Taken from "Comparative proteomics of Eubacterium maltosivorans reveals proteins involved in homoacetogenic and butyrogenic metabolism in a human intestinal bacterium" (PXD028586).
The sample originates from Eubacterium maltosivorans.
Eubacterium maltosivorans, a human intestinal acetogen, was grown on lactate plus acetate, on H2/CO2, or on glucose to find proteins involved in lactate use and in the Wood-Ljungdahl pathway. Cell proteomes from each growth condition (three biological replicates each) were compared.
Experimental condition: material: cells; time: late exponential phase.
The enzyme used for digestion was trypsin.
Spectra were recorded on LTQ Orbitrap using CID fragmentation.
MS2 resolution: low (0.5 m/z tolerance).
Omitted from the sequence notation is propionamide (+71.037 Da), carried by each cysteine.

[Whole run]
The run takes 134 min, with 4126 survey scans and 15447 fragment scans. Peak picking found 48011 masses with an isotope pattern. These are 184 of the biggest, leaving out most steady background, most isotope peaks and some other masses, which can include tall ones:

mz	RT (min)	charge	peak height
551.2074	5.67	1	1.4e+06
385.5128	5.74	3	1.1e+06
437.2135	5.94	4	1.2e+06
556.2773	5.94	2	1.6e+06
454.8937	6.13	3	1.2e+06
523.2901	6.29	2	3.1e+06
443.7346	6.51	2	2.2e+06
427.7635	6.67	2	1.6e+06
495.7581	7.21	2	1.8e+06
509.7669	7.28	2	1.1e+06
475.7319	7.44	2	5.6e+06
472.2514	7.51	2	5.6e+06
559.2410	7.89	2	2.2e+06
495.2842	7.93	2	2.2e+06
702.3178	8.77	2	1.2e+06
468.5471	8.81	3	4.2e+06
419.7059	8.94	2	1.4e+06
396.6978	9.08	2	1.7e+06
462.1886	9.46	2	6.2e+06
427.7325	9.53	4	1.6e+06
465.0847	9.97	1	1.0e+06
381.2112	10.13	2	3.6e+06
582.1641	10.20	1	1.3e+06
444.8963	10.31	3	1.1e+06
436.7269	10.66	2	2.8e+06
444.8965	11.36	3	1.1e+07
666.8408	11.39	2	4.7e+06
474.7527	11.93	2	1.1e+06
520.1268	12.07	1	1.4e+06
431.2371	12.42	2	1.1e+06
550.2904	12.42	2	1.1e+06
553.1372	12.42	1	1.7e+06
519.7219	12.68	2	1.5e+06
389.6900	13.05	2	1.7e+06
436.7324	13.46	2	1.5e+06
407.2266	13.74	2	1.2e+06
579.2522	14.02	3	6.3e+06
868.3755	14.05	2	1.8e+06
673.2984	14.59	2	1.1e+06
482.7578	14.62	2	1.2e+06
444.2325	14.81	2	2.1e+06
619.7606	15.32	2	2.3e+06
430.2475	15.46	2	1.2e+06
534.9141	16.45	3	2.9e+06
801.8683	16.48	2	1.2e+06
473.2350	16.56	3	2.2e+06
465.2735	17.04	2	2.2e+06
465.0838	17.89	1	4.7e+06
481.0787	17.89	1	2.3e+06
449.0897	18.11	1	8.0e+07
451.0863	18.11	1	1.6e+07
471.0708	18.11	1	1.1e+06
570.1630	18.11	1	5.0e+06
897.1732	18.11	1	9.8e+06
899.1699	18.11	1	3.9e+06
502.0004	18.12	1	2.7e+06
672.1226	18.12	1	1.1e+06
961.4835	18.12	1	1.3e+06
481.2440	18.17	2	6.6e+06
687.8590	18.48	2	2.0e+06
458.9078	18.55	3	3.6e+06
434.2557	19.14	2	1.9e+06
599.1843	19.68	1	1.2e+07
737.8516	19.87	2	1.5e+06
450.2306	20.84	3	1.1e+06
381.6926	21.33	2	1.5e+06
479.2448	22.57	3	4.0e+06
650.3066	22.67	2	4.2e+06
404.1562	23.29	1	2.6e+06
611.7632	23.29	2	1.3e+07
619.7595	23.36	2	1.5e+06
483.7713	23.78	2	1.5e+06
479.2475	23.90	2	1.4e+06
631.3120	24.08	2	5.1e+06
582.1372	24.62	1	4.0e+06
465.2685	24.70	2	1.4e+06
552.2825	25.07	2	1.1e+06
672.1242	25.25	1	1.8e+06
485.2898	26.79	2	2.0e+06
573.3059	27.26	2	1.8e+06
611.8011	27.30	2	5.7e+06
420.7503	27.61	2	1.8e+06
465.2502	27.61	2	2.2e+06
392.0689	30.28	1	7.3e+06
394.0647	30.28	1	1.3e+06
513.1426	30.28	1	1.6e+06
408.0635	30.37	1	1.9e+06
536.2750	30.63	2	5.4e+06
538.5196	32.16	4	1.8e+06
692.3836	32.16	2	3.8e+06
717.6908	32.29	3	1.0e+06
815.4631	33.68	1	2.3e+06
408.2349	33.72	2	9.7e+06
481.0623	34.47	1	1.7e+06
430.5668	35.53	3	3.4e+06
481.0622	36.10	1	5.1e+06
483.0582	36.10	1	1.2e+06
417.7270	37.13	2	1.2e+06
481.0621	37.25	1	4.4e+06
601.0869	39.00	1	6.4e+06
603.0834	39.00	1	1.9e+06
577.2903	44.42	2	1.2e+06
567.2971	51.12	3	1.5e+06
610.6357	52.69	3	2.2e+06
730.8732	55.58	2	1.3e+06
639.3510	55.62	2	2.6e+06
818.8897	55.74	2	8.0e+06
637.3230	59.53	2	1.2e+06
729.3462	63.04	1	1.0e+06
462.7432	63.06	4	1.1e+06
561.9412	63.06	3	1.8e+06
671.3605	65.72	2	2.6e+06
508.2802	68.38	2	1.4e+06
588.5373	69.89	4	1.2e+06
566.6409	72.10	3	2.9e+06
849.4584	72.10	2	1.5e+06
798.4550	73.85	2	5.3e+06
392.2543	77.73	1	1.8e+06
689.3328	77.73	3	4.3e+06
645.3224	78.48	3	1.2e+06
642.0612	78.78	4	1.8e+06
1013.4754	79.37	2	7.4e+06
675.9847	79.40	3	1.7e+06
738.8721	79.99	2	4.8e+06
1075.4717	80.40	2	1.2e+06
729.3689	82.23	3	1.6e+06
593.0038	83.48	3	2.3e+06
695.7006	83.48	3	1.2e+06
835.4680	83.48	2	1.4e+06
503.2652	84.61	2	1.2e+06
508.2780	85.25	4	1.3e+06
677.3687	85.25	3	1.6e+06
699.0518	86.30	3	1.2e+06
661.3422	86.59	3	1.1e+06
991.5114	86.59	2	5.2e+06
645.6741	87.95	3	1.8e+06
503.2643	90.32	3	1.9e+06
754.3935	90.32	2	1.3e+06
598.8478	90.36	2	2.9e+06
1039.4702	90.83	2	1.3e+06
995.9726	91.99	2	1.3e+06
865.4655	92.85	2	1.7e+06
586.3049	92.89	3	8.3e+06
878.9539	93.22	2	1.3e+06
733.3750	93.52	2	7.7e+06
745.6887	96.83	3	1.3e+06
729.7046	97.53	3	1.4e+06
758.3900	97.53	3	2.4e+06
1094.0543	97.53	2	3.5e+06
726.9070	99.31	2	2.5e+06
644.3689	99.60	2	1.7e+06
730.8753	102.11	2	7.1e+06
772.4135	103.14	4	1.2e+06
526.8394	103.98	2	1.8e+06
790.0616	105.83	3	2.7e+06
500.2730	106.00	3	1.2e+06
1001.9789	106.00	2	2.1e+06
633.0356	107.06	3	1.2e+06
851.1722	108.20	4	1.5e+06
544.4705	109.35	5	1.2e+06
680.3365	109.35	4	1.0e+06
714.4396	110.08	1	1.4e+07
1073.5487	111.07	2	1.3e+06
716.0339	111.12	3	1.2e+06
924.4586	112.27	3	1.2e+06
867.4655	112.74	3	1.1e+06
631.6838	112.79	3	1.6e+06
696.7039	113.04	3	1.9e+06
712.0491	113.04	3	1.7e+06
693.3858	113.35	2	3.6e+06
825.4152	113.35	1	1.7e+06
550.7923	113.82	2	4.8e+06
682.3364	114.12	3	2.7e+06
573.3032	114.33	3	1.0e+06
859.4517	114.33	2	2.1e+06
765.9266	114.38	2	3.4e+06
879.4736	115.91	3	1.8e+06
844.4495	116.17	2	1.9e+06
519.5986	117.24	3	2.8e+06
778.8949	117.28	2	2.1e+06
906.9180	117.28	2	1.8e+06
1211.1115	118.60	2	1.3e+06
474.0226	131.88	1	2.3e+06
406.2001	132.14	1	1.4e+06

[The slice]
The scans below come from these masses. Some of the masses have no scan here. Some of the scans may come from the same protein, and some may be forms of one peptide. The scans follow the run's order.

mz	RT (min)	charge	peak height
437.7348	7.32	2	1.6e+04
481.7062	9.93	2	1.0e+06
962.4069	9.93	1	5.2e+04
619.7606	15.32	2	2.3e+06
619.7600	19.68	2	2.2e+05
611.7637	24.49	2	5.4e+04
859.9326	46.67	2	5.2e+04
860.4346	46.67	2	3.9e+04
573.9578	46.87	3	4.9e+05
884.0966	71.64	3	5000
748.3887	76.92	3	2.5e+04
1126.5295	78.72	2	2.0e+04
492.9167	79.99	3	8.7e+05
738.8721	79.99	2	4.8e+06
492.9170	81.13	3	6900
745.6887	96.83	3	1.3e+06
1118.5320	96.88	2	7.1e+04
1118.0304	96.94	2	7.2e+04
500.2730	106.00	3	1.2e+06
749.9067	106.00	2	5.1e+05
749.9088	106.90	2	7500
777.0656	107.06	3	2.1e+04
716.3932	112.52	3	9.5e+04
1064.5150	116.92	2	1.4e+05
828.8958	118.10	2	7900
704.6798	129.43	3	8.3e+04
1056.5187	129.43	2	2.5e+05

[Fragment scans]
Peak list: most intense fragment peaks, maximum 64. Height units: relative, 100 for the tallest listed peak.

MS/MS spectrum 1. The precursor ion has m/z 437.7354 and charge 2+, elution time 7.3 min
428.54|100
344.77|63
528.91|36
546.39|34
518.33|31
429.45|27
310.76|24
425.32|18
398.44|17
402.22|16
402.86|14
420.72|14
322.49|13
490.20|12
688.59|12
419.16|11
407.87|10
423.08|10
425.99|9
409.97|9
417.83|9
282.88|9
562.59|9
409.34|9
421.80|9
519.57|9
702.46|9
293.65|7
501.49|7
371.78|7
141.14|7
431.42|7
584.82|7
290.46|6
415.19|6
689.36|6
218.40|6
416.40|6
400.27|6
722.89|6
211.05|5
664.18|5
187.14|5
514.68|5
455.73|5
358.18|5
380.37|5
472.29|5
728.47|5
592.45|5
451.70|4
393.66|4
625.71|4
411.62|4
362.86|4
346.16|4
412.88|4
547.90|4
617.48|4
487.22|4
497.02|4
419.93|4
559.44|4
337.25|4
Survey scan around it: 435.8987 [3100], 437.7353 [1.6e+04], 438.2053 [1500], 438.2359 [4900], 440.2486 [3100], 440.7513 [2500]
Suggested sequence: QEAEAKAK
Match confidence: 0.95
Assigned peaks: 346.16 y3, 400.27 y4-NH3, 428.54 parent-H2O 2+, 546.39 y5, 617.48 y6

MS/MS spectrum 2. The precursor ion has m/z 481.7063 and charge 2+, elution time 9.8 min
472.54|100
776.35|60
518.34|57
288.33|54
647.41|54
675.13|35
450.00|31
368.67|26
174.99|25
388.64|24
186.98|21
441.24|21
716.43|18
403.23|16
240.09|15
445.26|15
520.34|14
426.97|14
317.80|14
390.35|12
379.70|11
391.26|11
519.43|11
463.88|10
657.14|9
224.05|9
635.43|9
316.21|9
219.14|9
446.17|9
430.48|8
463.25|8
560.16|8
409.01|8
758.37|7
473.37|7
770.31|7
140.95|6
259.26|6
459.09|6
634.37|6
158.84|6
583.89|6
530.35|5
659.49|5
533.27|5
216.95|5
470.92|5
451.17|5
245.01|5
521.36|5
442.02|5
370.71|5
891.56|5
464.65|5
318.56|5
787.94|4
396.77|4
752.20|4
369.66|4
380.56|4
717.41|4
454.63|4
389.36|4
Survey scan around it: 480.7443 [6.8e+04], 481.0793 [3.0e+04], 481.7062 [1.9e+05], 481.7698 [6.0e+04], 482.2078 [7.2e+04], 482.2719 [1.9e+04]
Suggested sequence: ADEEDDIR
Match confidence: 0.99
Assigned peaks: 174.99 y1, 186.98 b2, 288.33 y2, 316.21 b3, 388.64 y6 2+, 403.23 y3, 445.26 b4, 472.54 parent-H2O 2+, 518.34 y4, 519.43 y4 iso1, 560.16 b5, 647.41 y5, 657.14 b6-H2O, 675.13 b6, 758.37 y6-H2O, 770.31 b7-H2O, 776.35 y6, 891.56 y7

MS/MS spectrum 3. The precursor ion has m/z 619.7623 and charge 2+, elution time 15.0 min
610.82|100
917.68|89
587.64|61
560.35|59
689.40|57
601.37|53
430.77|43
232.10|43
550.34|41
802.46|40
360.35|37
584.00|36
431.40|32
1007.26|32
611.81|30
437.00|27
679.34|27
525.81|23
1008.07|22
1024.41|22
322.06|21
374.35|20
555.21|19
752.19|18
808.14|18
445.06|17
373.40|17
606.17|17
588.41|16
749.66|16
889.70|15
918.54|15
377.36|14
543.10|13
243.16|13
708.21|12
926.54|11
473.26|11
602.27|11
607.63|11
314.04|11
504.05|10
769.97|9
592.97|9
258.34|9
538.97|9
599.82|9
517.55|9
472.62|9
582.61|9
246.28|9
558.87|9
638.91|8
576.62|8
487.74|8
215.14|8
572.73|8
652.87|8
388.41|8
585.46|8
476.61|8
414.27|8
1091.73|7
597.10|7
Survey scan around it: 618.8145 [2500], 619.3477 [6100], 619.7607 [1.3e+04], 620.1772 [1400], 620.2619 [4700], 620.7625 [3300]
Suggested sequence: M[Oxidation]CDLEEAQGR
Match confidence: 0.99
Assigned peaks: 215.14 y2-NH3, 232.10 y2, 322.06 b2, 360.35 y3, 414.27 y4-NH3, 431.40 y4, 437.00 b3, 550.34 b4, 560.35 y5, 610.82 parent-H2O 2+, 679.34 b5, 689.40 y6, 802.46 y7, 808.14 b6, 917.68 y8, 918.54 y8 iso1, 1007.26 b8, 1008.07 b8 iso1, 1091.73 y9

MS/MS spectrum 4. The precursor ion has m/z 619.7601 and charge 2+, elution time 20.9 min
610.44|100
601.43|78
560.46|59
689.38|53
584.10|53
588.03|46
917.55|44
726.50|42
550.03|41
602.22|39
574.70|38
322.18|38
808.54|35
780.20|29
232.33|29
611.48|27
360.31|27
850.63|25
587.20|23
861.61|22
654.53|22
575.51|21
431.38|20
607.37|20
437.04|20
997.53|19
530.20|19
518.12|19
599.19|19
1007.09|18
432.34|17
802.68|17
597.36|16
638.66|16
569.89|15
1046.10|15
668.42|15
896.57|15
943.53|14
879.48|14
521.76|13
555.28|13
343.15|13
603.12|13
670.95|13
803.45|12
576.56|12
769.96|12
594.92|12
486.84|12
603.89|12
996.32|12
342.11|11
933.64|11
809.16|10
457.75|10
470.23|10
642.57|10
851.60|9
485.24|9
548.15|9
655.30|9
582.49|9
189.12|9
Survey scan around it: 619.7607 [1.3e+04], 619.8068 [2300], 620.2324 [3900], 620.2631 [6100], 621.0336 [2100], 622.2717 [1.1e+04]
The same precursor as scan 3, but 6 min later. Recurring here: scan 3's b6, y2, y3, y4, y5, y6, y7 and y8.
Suggested sequence: M[Oxidation]CDLEEAQGR
Match confidence: 0.99
Assigned peaks: 232.33 y2, 322.18 b2, 360.31 y3, 431.38 y4, 437.04 b3, 550.03 b4, 560.46 y5, 610.44 parent-H2O 2+, 689.38 y6, 802.68 y7, 808.54 b6, 879.48 b7, 917.55 y8

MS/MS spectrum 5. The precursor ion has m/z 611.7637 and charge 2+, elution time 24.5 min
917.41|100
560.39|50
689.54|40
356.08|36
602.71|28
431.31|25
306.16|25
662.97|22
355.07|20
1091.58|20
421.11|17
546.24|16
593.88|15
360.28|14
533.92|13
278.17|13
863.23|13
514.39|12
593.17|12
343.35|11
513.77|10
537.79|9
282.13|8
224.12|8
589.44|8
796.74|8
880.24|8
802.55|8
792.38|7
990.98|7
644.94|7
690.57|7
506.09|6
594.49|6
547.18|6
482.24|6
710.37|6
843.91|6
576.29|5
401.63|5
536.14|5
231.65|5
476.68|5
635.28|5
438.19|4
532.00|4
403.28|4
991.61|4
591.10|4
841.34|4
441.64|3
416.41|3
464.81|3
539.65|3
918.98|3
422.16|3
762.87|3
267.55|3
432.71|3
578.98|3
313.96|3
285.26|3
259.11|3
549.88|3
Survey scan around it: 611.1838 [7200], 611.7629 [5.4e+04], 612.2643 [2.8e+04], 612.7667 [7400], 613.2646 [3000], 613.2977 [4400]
Compared with scan 4, this peptide measures about 15.99 Da lighter. Recurring here: scan 4's y3, y4, y5, y6, y7 and y8. Shifted by that mass: scan 4's b2 to 306.16, b3 to 421.11, b6 to 792.38, b7 to 863.23.
Suggested sequence: MCDLEEAQGR
Match confidence: 0.99
Assigned peaks: 278.17 a2, 306.16 b2, 343.35 y3-NH3, 360.28 y3, 403.28 b3-H2O, 421.11 b3, 422.16 b3 iso1, 431.31 y4, 546.24 y9 2+, 560.39 y5, 602.71 parent-H2O 2+, 635.28 a5, 689.54 y6, 690.57 y6 iso1, 792.38 b6, 802.55 y7, 863.23 b7, 917.41 y8, 991.61 b8, 1091.58 y9

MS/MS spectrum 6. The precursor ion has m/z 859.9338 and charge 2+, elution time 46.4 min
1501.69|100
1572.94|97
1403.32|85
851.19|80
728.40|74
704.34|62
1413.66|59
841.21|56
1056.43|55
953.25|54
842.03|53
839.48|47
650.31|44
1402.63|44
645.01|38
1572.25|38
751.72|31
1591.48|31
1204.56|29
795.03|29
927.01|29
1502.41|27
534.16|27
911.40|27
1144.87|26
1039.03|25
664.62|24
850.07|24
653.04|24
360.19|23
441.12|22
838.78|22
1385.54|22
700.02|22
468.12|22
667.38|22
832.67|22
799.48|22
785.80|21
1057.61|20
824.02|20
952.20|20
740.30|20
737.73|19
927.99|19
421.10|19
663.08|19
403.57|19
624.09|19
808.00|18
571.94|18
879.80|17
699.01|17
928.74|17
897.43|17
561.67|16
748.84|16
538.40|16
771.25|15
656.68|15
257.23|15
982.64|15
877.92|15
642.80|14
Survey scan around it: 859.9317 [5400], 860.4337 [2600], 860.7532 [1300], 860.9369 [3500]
Against scan 5, this peptide measures about 496.34 Da heavier. Recurring here: that scan's b3. Moved by the same mass: that scan's y5 to 1056.43 (y10 here), y8 to 1413.66 (y13 here).
Suggested sequence: MCDLEEAQGRVVVAK
Match confidence: 0.99
Assigned peaks: 421.10 b3, 534.16 b4, 650.31 y12 2+, 663.08 b5, 728.40 y7, 851.19 parent-H2O 2+, 1056.43 y10, 1057.61 y10 iso1, 1204.56 b10, 1385.54 b12-NH3, 1402.63 b12, 1413.66 y13, 1501.69 b13, 1572.94 b14

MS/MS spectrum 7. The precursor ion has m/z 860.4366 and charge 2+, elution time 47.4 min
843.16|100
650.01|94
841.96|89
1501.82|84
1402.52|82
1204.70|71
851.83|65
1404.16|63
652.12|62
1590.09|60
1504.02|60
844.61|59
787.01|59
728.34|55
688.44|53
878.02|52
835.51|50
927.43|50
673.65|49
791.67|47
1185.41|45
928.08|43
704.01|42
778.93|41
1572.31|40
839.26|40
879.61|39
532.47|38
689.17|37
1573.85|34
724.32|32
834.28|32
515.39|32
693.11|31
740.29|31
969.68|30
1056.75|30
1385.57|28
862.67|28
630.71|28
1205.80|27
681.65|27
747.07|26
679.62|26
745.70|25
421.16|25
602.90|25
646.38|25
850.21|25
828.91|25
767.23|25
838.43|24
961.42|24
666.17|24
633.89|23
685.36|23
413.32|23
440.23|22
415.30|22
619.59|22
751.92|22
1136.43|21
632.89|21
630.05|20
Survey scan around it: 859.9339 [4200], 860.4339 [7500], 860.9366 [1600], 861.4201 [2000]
Suggested sequence: MCDLEEAQGRVVVAK selected as M+1
Match confidence: 0.99
Assigned peaks: 421.16 b3, 515.39 y5, 602.90 b10 2+, 650.01 y12 2+, 728.34 y7, 787.01 b14 2+, 838.43 y8-H2O, 927.43 y9, 1056.75 y10, 1185.41 y11, 1385.57 b12-NH3, 1402.52 b12

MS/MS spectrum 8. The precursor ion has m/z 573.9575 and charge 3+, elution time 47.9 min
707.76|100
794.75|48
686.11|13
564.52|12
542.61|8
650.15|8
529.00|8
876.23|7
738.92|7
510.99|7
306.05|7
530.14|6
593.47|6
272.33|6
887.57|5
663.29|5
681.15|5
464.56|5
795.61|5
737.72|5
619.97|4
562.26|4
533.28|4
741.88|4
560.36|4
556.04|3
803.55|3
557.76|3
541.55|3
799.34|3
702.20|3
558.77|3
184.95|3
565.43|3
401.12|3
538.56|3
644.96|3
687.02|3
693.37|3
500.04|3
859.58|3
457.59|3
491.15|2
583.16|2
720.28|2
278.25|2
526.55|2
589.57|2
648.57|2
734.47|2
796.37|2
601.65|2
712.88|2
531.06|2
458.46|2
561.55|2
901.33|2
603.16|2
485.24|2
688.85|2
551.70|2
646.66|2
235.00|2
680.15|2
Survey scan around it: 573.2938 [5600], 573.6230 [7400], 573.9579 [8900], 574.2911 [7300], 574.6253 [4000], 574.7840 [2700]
Suggested sequence: MCDLEEAQGRVVVAK selected as M+1
Match confidence: 0.90
Could also be: MCDLEEAQ[Deamidated]GRVVVAK, 0.10
The extra dalton could be deamidation or an isotope peak.
Assigned peaks for the first candidate: 306.05 b2, 650.15 y12 2+, 663.29 b5, 707.76 y13 2+, 794.75 y14 2+

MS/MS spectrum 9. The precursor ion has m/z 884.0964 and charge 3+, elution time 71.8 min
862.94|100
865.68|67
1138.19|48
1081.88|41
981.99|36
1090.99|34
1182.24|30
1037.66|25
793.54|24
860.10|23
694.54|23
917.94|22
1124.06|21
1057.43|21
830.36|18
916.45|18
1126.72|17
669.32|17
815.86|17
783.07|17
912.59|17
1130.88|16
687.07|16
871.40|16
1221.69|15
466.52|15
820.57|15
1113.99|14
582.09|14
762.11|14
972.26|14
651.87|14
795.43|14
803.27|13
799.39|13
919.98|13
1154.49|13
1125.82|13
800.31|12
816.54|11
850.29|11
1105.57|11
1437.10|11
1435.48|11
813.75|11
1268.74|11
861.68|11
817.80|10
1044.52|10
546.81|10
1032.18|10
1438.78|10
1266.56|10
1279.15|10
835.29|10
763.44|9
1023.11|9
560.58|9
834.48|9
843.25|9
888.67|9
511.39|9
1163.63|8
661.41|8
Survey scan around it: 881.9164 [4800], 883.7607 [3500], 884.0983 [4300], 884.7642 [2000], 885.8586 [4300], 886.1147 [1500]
Suggested sequence: AAGAKAAM[Oxidation]GADLDAVVAAASKCNDNTR selected as M+1
Match confidence: 0.25
Could also be: AAGAKAAM[Oxidation]GADLDAVVAAASKCN[Deamidated]DNTR, 0.10; AAGAKAAM[Oxidation]GADLDAVVAAASKCNDN[Deamidated]TR, 0.10; none of these, 0.55
The extra dalton could be deamidation or an isotope peak.
Assigned peaks for the first candidate: 799.39 b10-NH3, 803.27 y15 2+, 816.54 b10, 860.10 y16 2+, 917.94 y17 2+, 1044.52 b12, 1090.99 y21 2+, 1130.88 b24 2+, 1221.69 y11

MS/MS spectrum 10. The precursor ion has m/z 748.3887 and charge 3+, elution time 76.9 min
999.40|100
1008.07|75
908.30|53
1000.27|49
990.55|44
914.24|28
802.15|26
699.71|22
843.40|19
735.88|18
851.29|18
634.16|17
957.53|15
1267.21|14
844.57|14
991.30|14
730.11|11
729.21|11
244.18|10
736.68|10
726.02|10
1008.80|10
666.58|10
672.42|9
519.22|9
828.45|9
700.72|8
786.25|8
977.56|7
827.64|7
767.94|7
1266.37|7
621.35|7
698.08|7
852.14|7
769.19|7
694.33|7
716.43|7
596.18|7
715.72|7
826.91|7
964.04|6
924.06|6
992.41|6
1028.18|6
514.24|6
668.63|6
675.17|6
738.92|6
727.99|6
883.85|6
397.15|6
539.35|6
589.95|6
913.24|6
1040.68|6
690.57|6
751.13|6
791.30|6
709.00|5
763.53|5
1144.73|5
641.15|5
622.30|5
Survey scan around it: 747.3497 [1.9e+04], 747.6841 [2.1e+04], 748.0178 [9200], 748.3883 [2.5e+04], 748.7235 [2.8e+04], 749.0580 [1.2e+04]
Suggested sequence: VETVLVTDDVVSSENIPDRR
Match confidence: 0.90
Assigned peaks: 802.15 y14 2+, 851.29 y15 2+ or b16 2+, 908.30 y16 2+, 999.40 y18-H2O 2+ or y18-NH3 2+, 1008.07 y18 2+

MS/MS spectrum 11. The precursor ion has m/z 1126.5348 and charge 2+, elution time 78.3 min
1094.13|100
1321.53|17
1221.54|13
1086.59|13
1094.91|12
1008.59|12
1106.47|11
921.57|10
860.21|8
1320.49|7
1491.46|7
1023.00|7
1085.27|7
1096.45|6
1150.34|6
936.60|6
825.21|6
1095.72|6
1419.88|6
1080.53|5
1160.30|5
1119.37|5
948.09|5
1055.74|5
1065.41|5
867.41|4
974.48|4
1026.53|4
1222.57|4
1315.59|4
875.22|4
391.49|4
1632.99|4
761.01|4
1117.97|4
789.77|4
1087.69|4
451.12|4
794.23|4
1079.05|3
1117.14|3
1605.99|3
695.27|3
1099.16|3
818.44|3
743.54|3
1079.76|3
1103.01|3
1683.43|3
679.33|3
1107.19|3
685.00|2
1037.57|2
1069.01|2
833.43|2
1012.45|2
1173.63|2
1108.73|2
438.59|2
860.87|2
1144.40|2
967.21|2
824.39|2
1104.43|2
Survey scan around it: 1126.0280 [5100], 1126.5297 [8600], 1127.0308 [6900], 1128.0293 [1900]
Suggested sequence: AAM[Oxidation]GADLDAVVAAASKCNDNTR selected as M+1
Match confidence: 0.95
Assigned peaks: 743.54 b8-H2O, 921.57 y7, 1008.59 y8, 1012.45 b11-H2O, 1117.14 parent-H2O 2+, 1221.54 y11, 1222.57 y11 iso1, 1419.88 y13, 1605.99 y15, 1632.99 b17

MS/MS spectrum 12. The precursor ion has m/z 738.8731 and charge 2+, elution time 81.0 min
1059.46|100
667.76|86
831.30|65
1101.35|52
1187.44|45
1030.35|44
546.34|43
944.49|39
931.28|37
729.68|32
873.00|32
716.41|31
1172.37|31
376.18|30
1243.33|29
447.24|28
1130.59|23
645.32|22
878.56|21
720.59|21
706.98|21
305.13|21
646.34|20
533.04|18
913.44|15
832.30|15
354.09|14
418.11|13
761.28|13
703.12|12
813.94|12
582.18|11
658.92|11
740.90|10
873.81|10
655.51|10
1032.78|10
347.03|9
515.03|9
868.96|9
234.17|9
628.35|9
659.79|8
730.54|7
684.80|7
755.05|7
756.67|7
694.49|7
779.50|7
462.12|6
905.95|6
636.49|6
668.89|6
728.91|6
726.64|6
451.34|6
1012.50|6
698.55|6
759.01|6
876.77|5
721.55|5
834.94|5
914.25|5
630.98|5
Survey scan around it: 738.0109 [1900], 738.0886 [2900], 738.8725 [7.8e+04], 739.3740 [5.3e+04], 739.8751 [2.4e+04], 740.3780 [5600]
Suggested sequence: AAM[Oxidation]GADLDAVVAAASK
Match confidence: 0.99
Assigned peaks: 234.17 y2, 305.13 y3, 347.03 b4, 376.18 y4, 418.11 b5, 447.24 y5, 515.03 b6-H2O, 533.04 b6, 546.34 y6, 628.35 y7-NH3 or b7-H2O, 645.32 y7, 658.92 y14-H2O 2+, 667.76 y14 2+, 716.41 y8, 729.68 parent-H2O 2+, 761.28 b8, 831.30 y9, 913.44 b10-H2O, 914.25 b10-H2O iso1, 931.28 b10, 944.49 y10, 1012.50 b11-H2O, 1030.35 b11, 1059.46 y11, 1101.35 b12, 1130.59 y12, 1172.37 b13, 1187.44 y13, 1243.33 b14

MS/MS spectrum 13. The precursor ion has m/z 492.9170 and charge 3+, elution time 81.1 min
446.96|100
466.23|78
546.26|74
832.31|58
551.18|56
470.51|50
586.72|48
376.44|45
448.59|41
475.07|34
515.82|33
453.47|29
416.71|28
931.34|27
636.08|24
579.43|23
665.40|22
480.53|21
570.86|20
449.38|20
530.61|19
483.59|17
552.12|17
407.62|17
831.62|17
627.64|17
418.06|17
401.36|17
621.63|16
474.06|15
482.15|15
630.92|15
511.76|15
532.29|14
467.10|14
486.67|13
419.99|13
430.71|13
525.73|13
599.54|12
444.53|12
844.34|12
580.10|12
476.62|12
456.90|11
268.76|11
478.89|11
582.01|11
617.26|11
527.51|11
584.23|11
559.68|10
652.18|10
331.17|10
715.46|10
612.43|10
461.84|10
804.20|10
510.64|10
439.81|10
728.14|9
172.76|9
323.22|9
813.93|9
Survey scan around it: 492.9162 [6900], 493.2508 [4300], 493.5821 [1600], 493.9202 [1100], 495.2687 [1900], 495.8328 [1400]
Same neutral mass as scan 12, in a different charge state and at about the same time. The peaks in common include that scan's b5, b10, y4, y5 and y6.
Suggested sequence: AAM[Oxidation]GADLDAVVAAASK
Match confidence: 0.90
Assigned peaks: 376.44 y4, 416.71 b9 2+ or y9 2+, 418.06 b5, 446.96 y5, 466.23 b10 2+, 515.82 b11 2+, 530.61 y11 2+, 546.26 y6, 551.18 b12 2+, 586.72 b13 2+, 832.31 b9, 931.34 b10

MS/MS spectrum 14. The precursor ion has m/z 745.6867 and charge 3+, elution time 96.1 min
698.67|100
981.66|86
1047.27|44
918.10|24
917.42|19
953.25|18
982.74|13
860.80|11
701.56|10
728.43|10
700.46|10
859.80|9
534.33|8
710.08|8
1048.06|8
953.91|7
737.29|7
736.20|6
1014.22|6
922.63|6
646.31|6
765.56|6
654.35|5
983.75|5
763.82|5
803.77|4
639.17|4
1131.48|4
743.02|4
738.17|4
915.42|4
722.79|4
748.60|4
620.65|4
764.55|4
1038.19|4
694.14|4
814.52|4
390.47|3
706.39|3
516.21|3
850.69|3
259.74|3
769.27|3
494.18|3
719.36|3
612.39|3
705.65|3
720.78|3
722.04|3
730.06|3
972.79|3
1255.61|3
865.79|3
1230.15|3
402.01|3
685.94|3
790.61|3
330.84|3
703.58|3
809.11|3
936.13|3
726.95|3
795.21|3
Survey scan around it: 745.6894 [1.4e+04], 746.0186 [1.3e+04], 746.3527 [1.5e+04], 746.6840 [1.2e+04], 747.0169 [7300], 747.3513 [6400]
Suggested sequence: AAMGADLDAVVAAASKCNDNTR
Match confidence: 0.99
Assigned peaks: 534.33 b12-H2O 2+, 698.67 y20 3+, 701.56 y13-H2O 2+, 710.08 y13 2+, 809.11 b17 2+, 859.80 y16 2+, 915.42 b10, 917.42 y17 2+, 953.25 y18 2+, 981.66 y19 2+, 1047.27 y20 2+

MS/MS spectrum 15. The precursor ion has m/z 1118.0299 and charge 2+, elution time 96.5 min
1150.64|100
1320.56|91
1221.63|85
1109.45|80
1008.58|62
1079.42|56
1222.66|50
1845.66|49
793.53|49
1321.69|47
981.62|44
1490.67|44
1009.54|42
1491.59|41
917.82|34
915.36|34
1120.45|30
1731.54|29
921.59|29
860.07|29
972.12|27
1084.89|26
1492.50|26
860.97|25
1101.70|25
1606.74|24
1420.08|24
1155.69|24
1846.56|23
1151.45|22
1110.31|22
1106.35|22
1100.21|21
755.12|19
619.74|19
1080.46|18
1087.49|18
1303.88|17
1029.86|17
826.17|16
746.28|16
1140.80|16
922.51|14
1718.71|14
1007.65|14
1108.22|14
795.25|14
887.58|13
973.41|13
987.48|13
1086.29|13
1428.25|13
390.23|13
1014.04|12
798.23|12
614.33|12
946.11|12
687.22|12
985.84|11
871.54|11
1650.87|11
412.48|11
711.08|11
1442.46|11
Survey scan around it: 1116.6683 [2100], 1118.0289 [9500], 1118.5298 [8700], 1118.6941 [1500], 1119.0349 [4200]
Same neutral mass as scan 14, at another charge and at about the same time. Shared peaks include that scan's b10, y16 2+, y17 2+ and y19 2+.
Suggested sequence: AAMGADLDAVVAAASKCNDNTR
Match confidence: 0.99
Assigned peaks: 390.23 y3, 793.53 y6, 798.23 b9-H2O, 860.07 y16 2+, 915.36 b10, 917.82 y17 2+, 921.59 y7, 922.51 y7 iso1, 981.62 y19 2+, 1008.58 y8, 1009.54 y8 iso1, 1079.42 y9, 1080.46 y9 iso1, 1109.45 parent-H2O 2+, 1150.64 y10, 1151.45 y10 iso1, 1221.63 y11, 1222.66 y11 iso1, 1320.56 y12, 1321.69 y12 iso1, 1490.67 y14, 1491.59 y14 iso1, 1718.71 y16, 1845.66 b19, 1846.56 b19 iso1

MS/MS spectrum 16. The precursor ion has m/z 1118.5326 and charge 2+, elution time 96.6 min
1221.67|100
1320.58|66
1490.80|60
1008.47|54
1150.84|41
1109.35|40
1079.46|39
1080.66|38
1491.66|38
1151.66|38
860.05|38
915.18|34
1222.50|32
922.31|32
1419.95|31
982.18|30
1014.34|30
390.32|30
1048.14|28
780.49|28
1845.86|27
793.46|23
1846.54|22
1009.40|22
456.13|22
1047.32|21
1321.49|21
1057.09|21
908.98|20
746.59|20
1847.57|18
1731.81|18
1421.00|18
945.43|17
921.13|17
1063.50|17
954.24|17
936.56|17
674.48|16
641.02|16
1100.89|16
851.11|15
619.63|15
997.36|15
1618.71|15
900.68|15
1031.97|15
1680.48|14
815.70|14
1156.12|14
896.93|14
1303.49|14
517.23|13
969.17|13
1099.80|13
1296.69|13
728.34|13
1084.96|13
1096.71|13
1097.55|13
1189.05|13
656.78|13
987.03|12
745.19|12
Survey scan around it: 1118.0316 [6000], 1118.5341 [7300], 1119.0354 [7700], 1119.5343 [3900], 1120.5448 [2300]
Suggested sequence: AAMGADLDAVVAAASKCNDNTR selected as M+1
Match confidence: 0.98
Assigned peaks: 390.32 y3, 517.23 b6, 745.19 b8, 793.46 y6, 851.11 y16-H2O 2+, 860.05 y16 2+, 1008.47 y8, 1009.40 y8 iso1, 1014.34 b11, 1047.32 y20 2+, 1079.46 y9, 1109.35 parent-H2O 2+, 1150.84 y10, 1151.66 y10 iso1, 1221.67 y11, 1222.50 y11 iso1, 1296.69 b15-H2O, 1320.58 y12, 1321.49 y12 iso1, 1419.95 y13, 1421.00 y13 iso1, 1490.80 y14, 1491.66 y14 iso1, 1845.86 b19

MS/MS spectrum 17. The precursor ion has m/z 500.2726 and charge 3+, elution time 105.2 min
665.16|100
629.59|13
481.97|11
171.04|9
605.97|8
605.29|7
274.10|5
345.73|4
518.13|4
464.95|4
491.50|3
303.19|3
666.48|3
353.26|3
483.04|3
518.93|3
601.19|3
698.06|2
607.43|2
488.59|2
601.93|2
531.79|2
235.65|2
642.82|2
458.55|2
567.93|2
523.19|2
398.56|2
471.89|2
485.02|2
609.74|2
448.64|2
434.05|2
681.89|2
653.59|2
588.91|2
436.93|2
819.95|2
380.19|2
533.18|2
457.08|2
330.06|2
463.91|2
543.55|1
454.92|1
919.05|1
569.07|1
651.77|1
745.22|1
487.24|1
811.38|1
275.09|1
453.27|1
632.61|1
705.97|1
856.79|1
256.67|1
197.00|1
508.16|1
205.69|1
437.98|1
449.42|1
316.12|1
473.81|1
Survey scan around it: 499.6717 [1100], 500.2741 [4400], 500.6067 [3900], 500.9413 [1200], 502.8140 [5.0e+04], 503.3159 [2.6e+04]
Suggested sequence: GIAGDFFVFKAAGAK
Match confidence: 0.90
Assigned peaks: 171.04 b2, 345.73 b7-H2O 2+, 629.59 y12 2+, 665.16 y13 2+

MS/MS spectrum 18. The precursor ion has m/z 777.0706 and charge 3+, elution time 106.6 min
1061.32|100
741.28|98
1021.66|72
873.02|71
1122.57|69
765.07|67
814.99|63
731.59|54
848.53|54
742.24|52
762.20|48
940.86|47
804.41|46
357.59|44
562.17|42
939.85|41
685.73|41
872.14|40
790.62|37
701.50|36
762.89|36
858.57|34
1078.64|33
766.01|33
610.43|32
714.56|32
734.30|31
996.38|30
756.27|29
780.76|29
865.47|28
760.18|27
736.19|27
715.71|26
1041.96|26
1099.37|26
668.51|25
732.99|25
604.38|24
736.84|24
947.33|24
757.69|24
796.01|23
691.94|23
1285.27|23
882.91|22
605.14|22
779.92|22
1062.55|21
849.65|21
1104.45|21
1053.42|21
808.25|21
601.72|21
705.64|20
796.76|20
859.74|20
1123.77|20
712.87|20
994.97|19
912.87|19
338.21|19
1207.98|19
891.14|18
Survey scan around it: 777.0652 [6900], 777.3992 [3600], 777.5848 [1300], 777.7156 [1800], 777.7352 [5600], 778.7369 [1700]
Suggested sequence: KAHELDLLTTPYVFDPDQAR
Match confidence: 0.90
Assigned peaks: 562.17 b10 2+, 604.38 y10 2+, 610.43 b11 2+, 691.94 b12 2+, 701.50 y6, 705.64 y12 2+, 762.20 y13 2+, 814.99 b14 2+, 848.53 y7, 849.65 y7 iso1, 947.33 y8, 1021.66 b9, 1122.57 b10

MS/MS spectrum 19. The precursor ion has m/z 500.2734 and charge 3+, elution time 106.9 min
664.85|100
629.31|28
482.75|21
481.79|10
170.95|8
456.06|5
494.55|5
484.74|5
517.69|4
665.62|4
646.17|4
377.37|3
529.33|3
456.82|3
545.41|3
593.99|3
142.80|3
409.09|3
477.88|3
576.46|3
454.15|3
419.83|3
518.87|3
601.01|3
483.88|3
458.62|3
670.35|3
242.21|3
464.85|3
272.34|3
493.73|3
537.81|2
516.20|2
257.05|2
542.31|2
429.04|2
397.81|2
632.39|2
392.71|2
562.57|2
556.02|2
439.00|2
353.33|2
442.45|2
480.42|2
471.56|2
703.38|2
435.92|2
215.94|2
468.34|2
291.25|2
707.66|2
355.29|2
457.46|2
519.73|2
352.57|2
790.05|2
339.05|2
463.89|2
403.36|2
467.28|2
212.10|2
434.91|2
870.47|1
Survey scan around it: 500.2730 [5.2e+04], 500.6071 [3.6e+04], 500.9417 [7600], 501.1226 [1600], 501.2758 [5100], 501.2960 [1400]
Suggested sequence: GIAGDFFVFKAAGAK
Match confidence: 0.90
Assigned peaks: 242.21 b3, 545.41 y6, 601.01 y11 2+, 629.31 y12 2+, 664.85 y13 2+

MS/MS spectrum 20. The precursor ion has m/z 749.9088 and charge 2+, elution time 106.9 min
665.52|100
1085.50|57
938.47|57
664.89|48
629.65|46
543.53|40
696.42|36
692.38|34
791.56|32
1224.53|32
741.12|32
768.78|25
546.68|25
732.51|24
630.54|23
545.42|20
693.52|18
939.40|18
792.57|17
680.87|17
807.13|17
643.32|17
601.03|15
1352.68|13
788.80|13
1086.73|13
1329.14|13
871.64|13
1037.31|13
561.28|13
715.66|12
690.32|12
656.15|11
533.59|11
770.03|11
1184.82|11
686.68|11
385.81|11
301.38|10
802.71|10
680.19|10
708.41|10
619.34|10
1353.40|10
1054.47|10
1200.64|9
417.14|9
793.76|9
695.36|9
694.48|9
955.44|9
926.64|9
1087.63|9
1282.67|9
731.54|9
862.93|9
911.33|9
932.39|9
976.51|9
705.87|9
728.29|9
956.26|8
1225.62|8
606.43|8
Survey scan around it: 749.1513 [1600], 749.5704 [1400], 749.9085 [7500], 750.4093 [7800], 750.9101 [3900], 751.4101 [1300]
Same neutral mass as scan 19, at another charge and at about the same time. Shared peaks include scan 19's y6, y11 2+, y12 2+ and y13 2+.
Suggested sequence: GIAGDFFVFKAAGAK
Match confidence: 0.99
Assigned peaks: 417.14 y5, 543.53 y10 2+, 545.42 y6, 561.28 b6, 601.03 y11 2+, 629.65 y12 2+, 664.89 y13 2+, 690.32 b7-H2O, 692.38 y7, 693.52 y7 iso1, 708.41 b7, 741.12 parent-H2O 2+, 791.56 y8, 792.57 y8 iso1, 938.47 y9, 939.40 y9 iso1, 1085.50 y10, 1200.64 y11, 1224.53 b12, 1225.62 b12 iso1, 1352.68 b14

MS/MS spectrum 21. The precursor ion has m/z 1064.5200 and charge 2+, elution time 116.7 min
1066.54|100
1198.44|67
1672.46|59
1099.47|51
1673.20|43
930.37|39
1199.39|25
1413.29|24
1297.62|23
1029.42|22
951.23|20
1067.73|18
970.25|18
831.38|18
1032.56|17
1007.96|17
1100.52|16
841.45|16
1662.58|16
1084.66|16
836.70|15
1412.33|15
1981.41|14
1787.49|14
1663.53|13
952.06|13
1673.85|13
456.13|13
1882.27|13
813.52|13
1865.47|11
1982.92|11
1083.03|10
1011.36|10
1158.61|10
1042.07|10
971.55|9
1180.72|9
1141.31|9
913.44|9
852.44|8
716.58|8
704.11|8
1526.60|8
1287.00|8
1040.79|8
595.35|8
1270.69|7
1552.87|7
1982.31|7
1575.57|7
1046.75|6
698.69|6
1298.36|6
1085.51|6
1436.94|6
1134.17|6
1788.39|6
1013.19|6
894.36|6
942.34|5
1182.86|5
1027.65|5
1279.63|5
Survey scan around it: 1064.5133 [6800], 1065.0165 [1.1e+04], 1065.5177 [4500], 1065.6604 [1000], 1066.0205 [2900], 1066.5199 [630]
Suggested sequence: LINDPYDVVEEM[Oxidation]VEGYVK
Match confidence: 0.99
Assigned peaks: 456.13 b4, 595.35 y5, 831.38 b7, 836.70 y14 2+, 841.45 y7, 894.36 y15 2+, 913.44 b8-NH3, 930.37 b8, 942.34 y16-H2O 2+, 951.23 y16 2+, 970.25 y8, 1007.96 y17 2+, 1011.36 b9-H2O, 1029.42 b9, 1099.47 y9, 1100.52 y9 iso1, 1141.31 b10-NH3, 1158.61 b10, 1198.44 y10, 1199.39 y10 iso1, 1270.69 b11-NH3, 1279.63 y11-H2O, 1297.62 y11, 1412.33 y12, 1575.57 y13, 1662.58 b14, 1663.53 b14 iso1, 1672.46 y14, 1787.49 y15, 1788.39 y15 iso1

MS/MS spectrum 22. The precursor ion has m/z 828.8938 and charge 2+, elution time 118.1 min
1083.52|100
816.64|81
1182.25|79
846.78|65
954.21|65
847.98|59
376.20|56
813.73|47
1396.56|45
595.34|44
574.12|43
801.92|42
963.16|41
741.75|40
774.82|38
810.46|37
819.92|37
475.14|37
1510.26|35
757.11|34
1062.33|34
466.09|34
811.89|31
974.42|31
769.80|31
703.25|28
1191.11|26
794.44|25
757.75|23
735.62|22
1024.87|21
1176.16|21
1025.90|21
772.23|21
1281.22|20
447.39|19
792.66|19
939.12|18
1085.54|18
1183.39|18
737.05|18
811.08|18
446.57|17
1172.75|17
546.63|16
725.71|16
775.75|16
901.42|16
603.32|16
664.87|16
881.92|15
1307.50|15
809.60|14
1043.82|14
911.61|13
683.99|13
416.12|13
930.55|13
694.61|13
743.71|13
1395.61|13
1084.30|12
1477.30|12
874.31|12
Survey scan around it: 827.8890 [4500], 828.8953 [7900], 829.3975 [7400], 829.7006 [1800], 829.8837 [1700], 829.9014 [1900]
Suggested sequence: PYDVVEEMVEGYVK
Match confidence: 0.99
Assigned peaks: 376.20 b3, 466.09 y4, 475.14 b4, 574.12 b5, 595.34 y5, 703.25 b6, 819.92 parent-H2O 2+, 954.21 y8, 963.16 b8, 1062.33 b9, 1083.52 y9, 1182.25 y10, 1183.39 y10 iso1, 1396.56 y12

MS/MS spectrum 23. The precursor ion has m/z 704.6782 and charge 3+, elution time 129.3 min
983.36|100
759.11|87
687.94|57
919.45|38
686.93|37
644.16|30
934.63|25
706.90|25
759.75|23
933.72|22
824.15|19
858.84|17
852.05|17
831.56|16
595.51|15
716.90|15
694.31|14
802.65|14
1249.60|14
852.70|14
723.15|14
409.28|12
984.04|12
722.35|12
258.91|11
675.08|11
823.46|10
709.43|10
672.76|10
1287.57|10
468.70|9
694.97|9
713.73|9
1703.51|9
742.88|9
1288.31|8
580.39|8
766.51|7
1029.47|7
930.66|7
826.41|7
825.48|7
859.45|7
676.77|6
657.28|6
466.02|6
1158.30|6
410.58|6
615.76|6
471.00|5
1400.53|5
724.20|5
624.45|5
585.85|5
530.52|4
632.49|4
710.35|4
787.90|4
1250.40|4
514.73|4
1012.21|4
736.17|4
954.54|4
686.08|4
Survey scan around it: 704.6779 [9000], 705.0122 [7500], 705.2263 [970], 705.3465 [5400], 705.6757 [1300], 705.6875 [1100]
Relative to scan 21, the neutral mass is about 16.01 Da lighter. Shared peaks include scan 21's b7, b8, b9 and y5. Shifted by that mass: that scan's y7 to 825.48, y8 to 954.54.
Suggested sequence: LINDPYDVVEEMVEGYVK
Match confidence: 0.90
Assigned peaks: 409.28 y3, 595.51 y5, 632.49 y11-H2O 2+, 644.16 b11 2+, 694.31 y6, 759.11 b13 2+, 824.15 b14 2+, 825.48 y7, 831.56 b7, 852.70 b15 2+, 930.66 b8, 954.54 y8, 983.36 b17 2+, 1029.47 b9, 1287.57 b11

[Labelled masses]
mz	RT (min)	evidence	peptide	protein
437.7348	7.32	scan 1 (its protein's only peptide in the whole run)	QEAEAKAK	Colicin import membrane protein (A0A4P9C8M1) (rests on one peptide)
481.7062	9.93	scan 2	ADEEDDIR	Dihydroxyacetone kinase subunit DhaK (A0A4P9CD33)
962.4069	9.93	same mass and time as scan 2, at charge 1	ADEEDDIR	Dihydroxyacetone kinase subunit DhaK (A0A4P9CD33)
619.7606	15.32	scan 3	M[Oxidation]CDLEEAQGR	Dihydroxyacetone kinase subunit DhaK (A0A4P9CD33)
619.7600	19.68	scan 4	M[Oxidation]CDLEEAQGR	Dihydroxyacetone kinase subunit DhaK (A0A4P9CD33)
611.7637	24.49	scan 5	MCDLEEAQGR	Dihydroxyacetone kinase subunit DhaK (A0A4P9CD33)
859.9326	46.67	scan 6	MCDLEEAQGRVVVAK	Dihydroxyacetone kinase subunit DhaK (A0A4P9CD33)
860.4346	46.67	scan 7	MCDLEEAQGRVVVAK selected as M+1	Dihydroxyacetone kinase subunit DhaK (A0A4P9CD33)
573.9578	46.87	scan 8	MCDLEEAQGRVVVAK selected as M+1	Dihydroxyacetone kinase subunit DhaK (A0A4P9CD33)
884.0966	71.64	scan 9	AAGAKAAM[Oxidation]GADLDAVVAAASKCNDNTR selected as M+1 (only a guess)	Dihydroxyacetone kinase subunit DhaK (A0A4P9CD33), if the peptide is right
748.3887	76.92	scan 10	VETVLVTDDVVSSENIPDRR	Dihydroxyacetone kinase subunit DhaK (A0A4P9CD33)
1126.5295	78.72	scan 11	AAM[Oxidation]GADLDAVVAAASKCNDNTR selected as M+1	Dihydroxyacetone kinase subunit DhaK (A0A4P9CD33)
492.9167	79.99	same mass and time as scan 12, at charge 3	AAM[Oxidation]GADLDAVVAAASK	Dihydroxyacetone kinase subunit DhaK (A0A4P9CD33)
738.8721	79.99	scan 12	AAM[Oxidation]GADLDAVVAAASK	Dihydroxyacetone kinase subunit DhaK (A0A4P9CD33)
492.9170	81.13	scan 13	AAM[Oxidation]GADLDAVVAAASK	Dihydroxyacetone kinase subunit DhaK (A0A4P9CD33)
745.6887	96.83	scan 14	AAMGADLDAVVAAASKCNDNTR	Dihydroxyacetone kinase subunit DhaK (A0A4P9CD33)
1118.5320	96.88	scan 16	AAMGADLDAVVAAASKCNDNTR selected as M+1	Dihydroxyacetone kinase subunit DhaK (A0A4P9CD33)
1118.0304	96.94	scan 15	AAMGADLDAVVAAASKCNDNTR	Dihydroxyacetone kinase subunit DhaK (A0A4P9CD33)
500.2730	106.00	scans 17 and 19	GIAGDFFVFKAAGAK	Dihydroxyacetone kinase subunit DhaK (A0A4P9CD33)
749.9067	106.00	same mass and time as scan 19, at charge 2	GIAGDFFVFKAAGAK	Dihydroxyacetone kinase subunit DhaK (A0A4P9CD33)
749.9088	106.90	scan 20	GIAGDFFVFKAAGAK	Dihydroxyacetone kinase subunit DhaK (A0A4P9CD33)
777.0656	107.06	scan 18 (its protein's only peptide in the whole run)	KAHELDLLTTPYVFDPDQAR	Phosphoenolpyruvate hydrolase family protein (A0A4P9C8R2) (rests on one peptide)
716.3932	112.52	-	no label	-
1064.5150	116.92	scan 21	LINDPYDVVEEM[Oxidation]VEGYVK	Dihydroxyacetone kinase subunit DhaK (A0A4P9CD33)
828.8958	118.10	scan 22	PYDVVEEMVEGYVK	Dihydroxyacetone kinase subunit DhaK (A0A4P9CD33)
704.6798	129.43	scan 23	LINDPYDVVEEMVEGYVK	Dihydroxyacetone kinase subunit DhaK (A0A4P9CD33)
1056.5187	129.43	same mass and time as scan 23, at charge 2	LINDPYDVVEEMVEGYVK	Dihydroxyacetone kinase subunit DhaK (A0A4P9CD33)

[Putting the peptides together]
- Scans 2, 3, 4, 5, 6, 7, 8, 10, 11, 12, 13, 14, 15, 16, 17, 19, 20, 21, 22 and 23: 9 peptides of Dihydroxyacetone kinase subunit DhaK (CPZ25_014550, A0A4P9CD33). These scans cover residues 4-21, 29-43 and 125-189 of its 336 residues. Scan 9 may belong here too.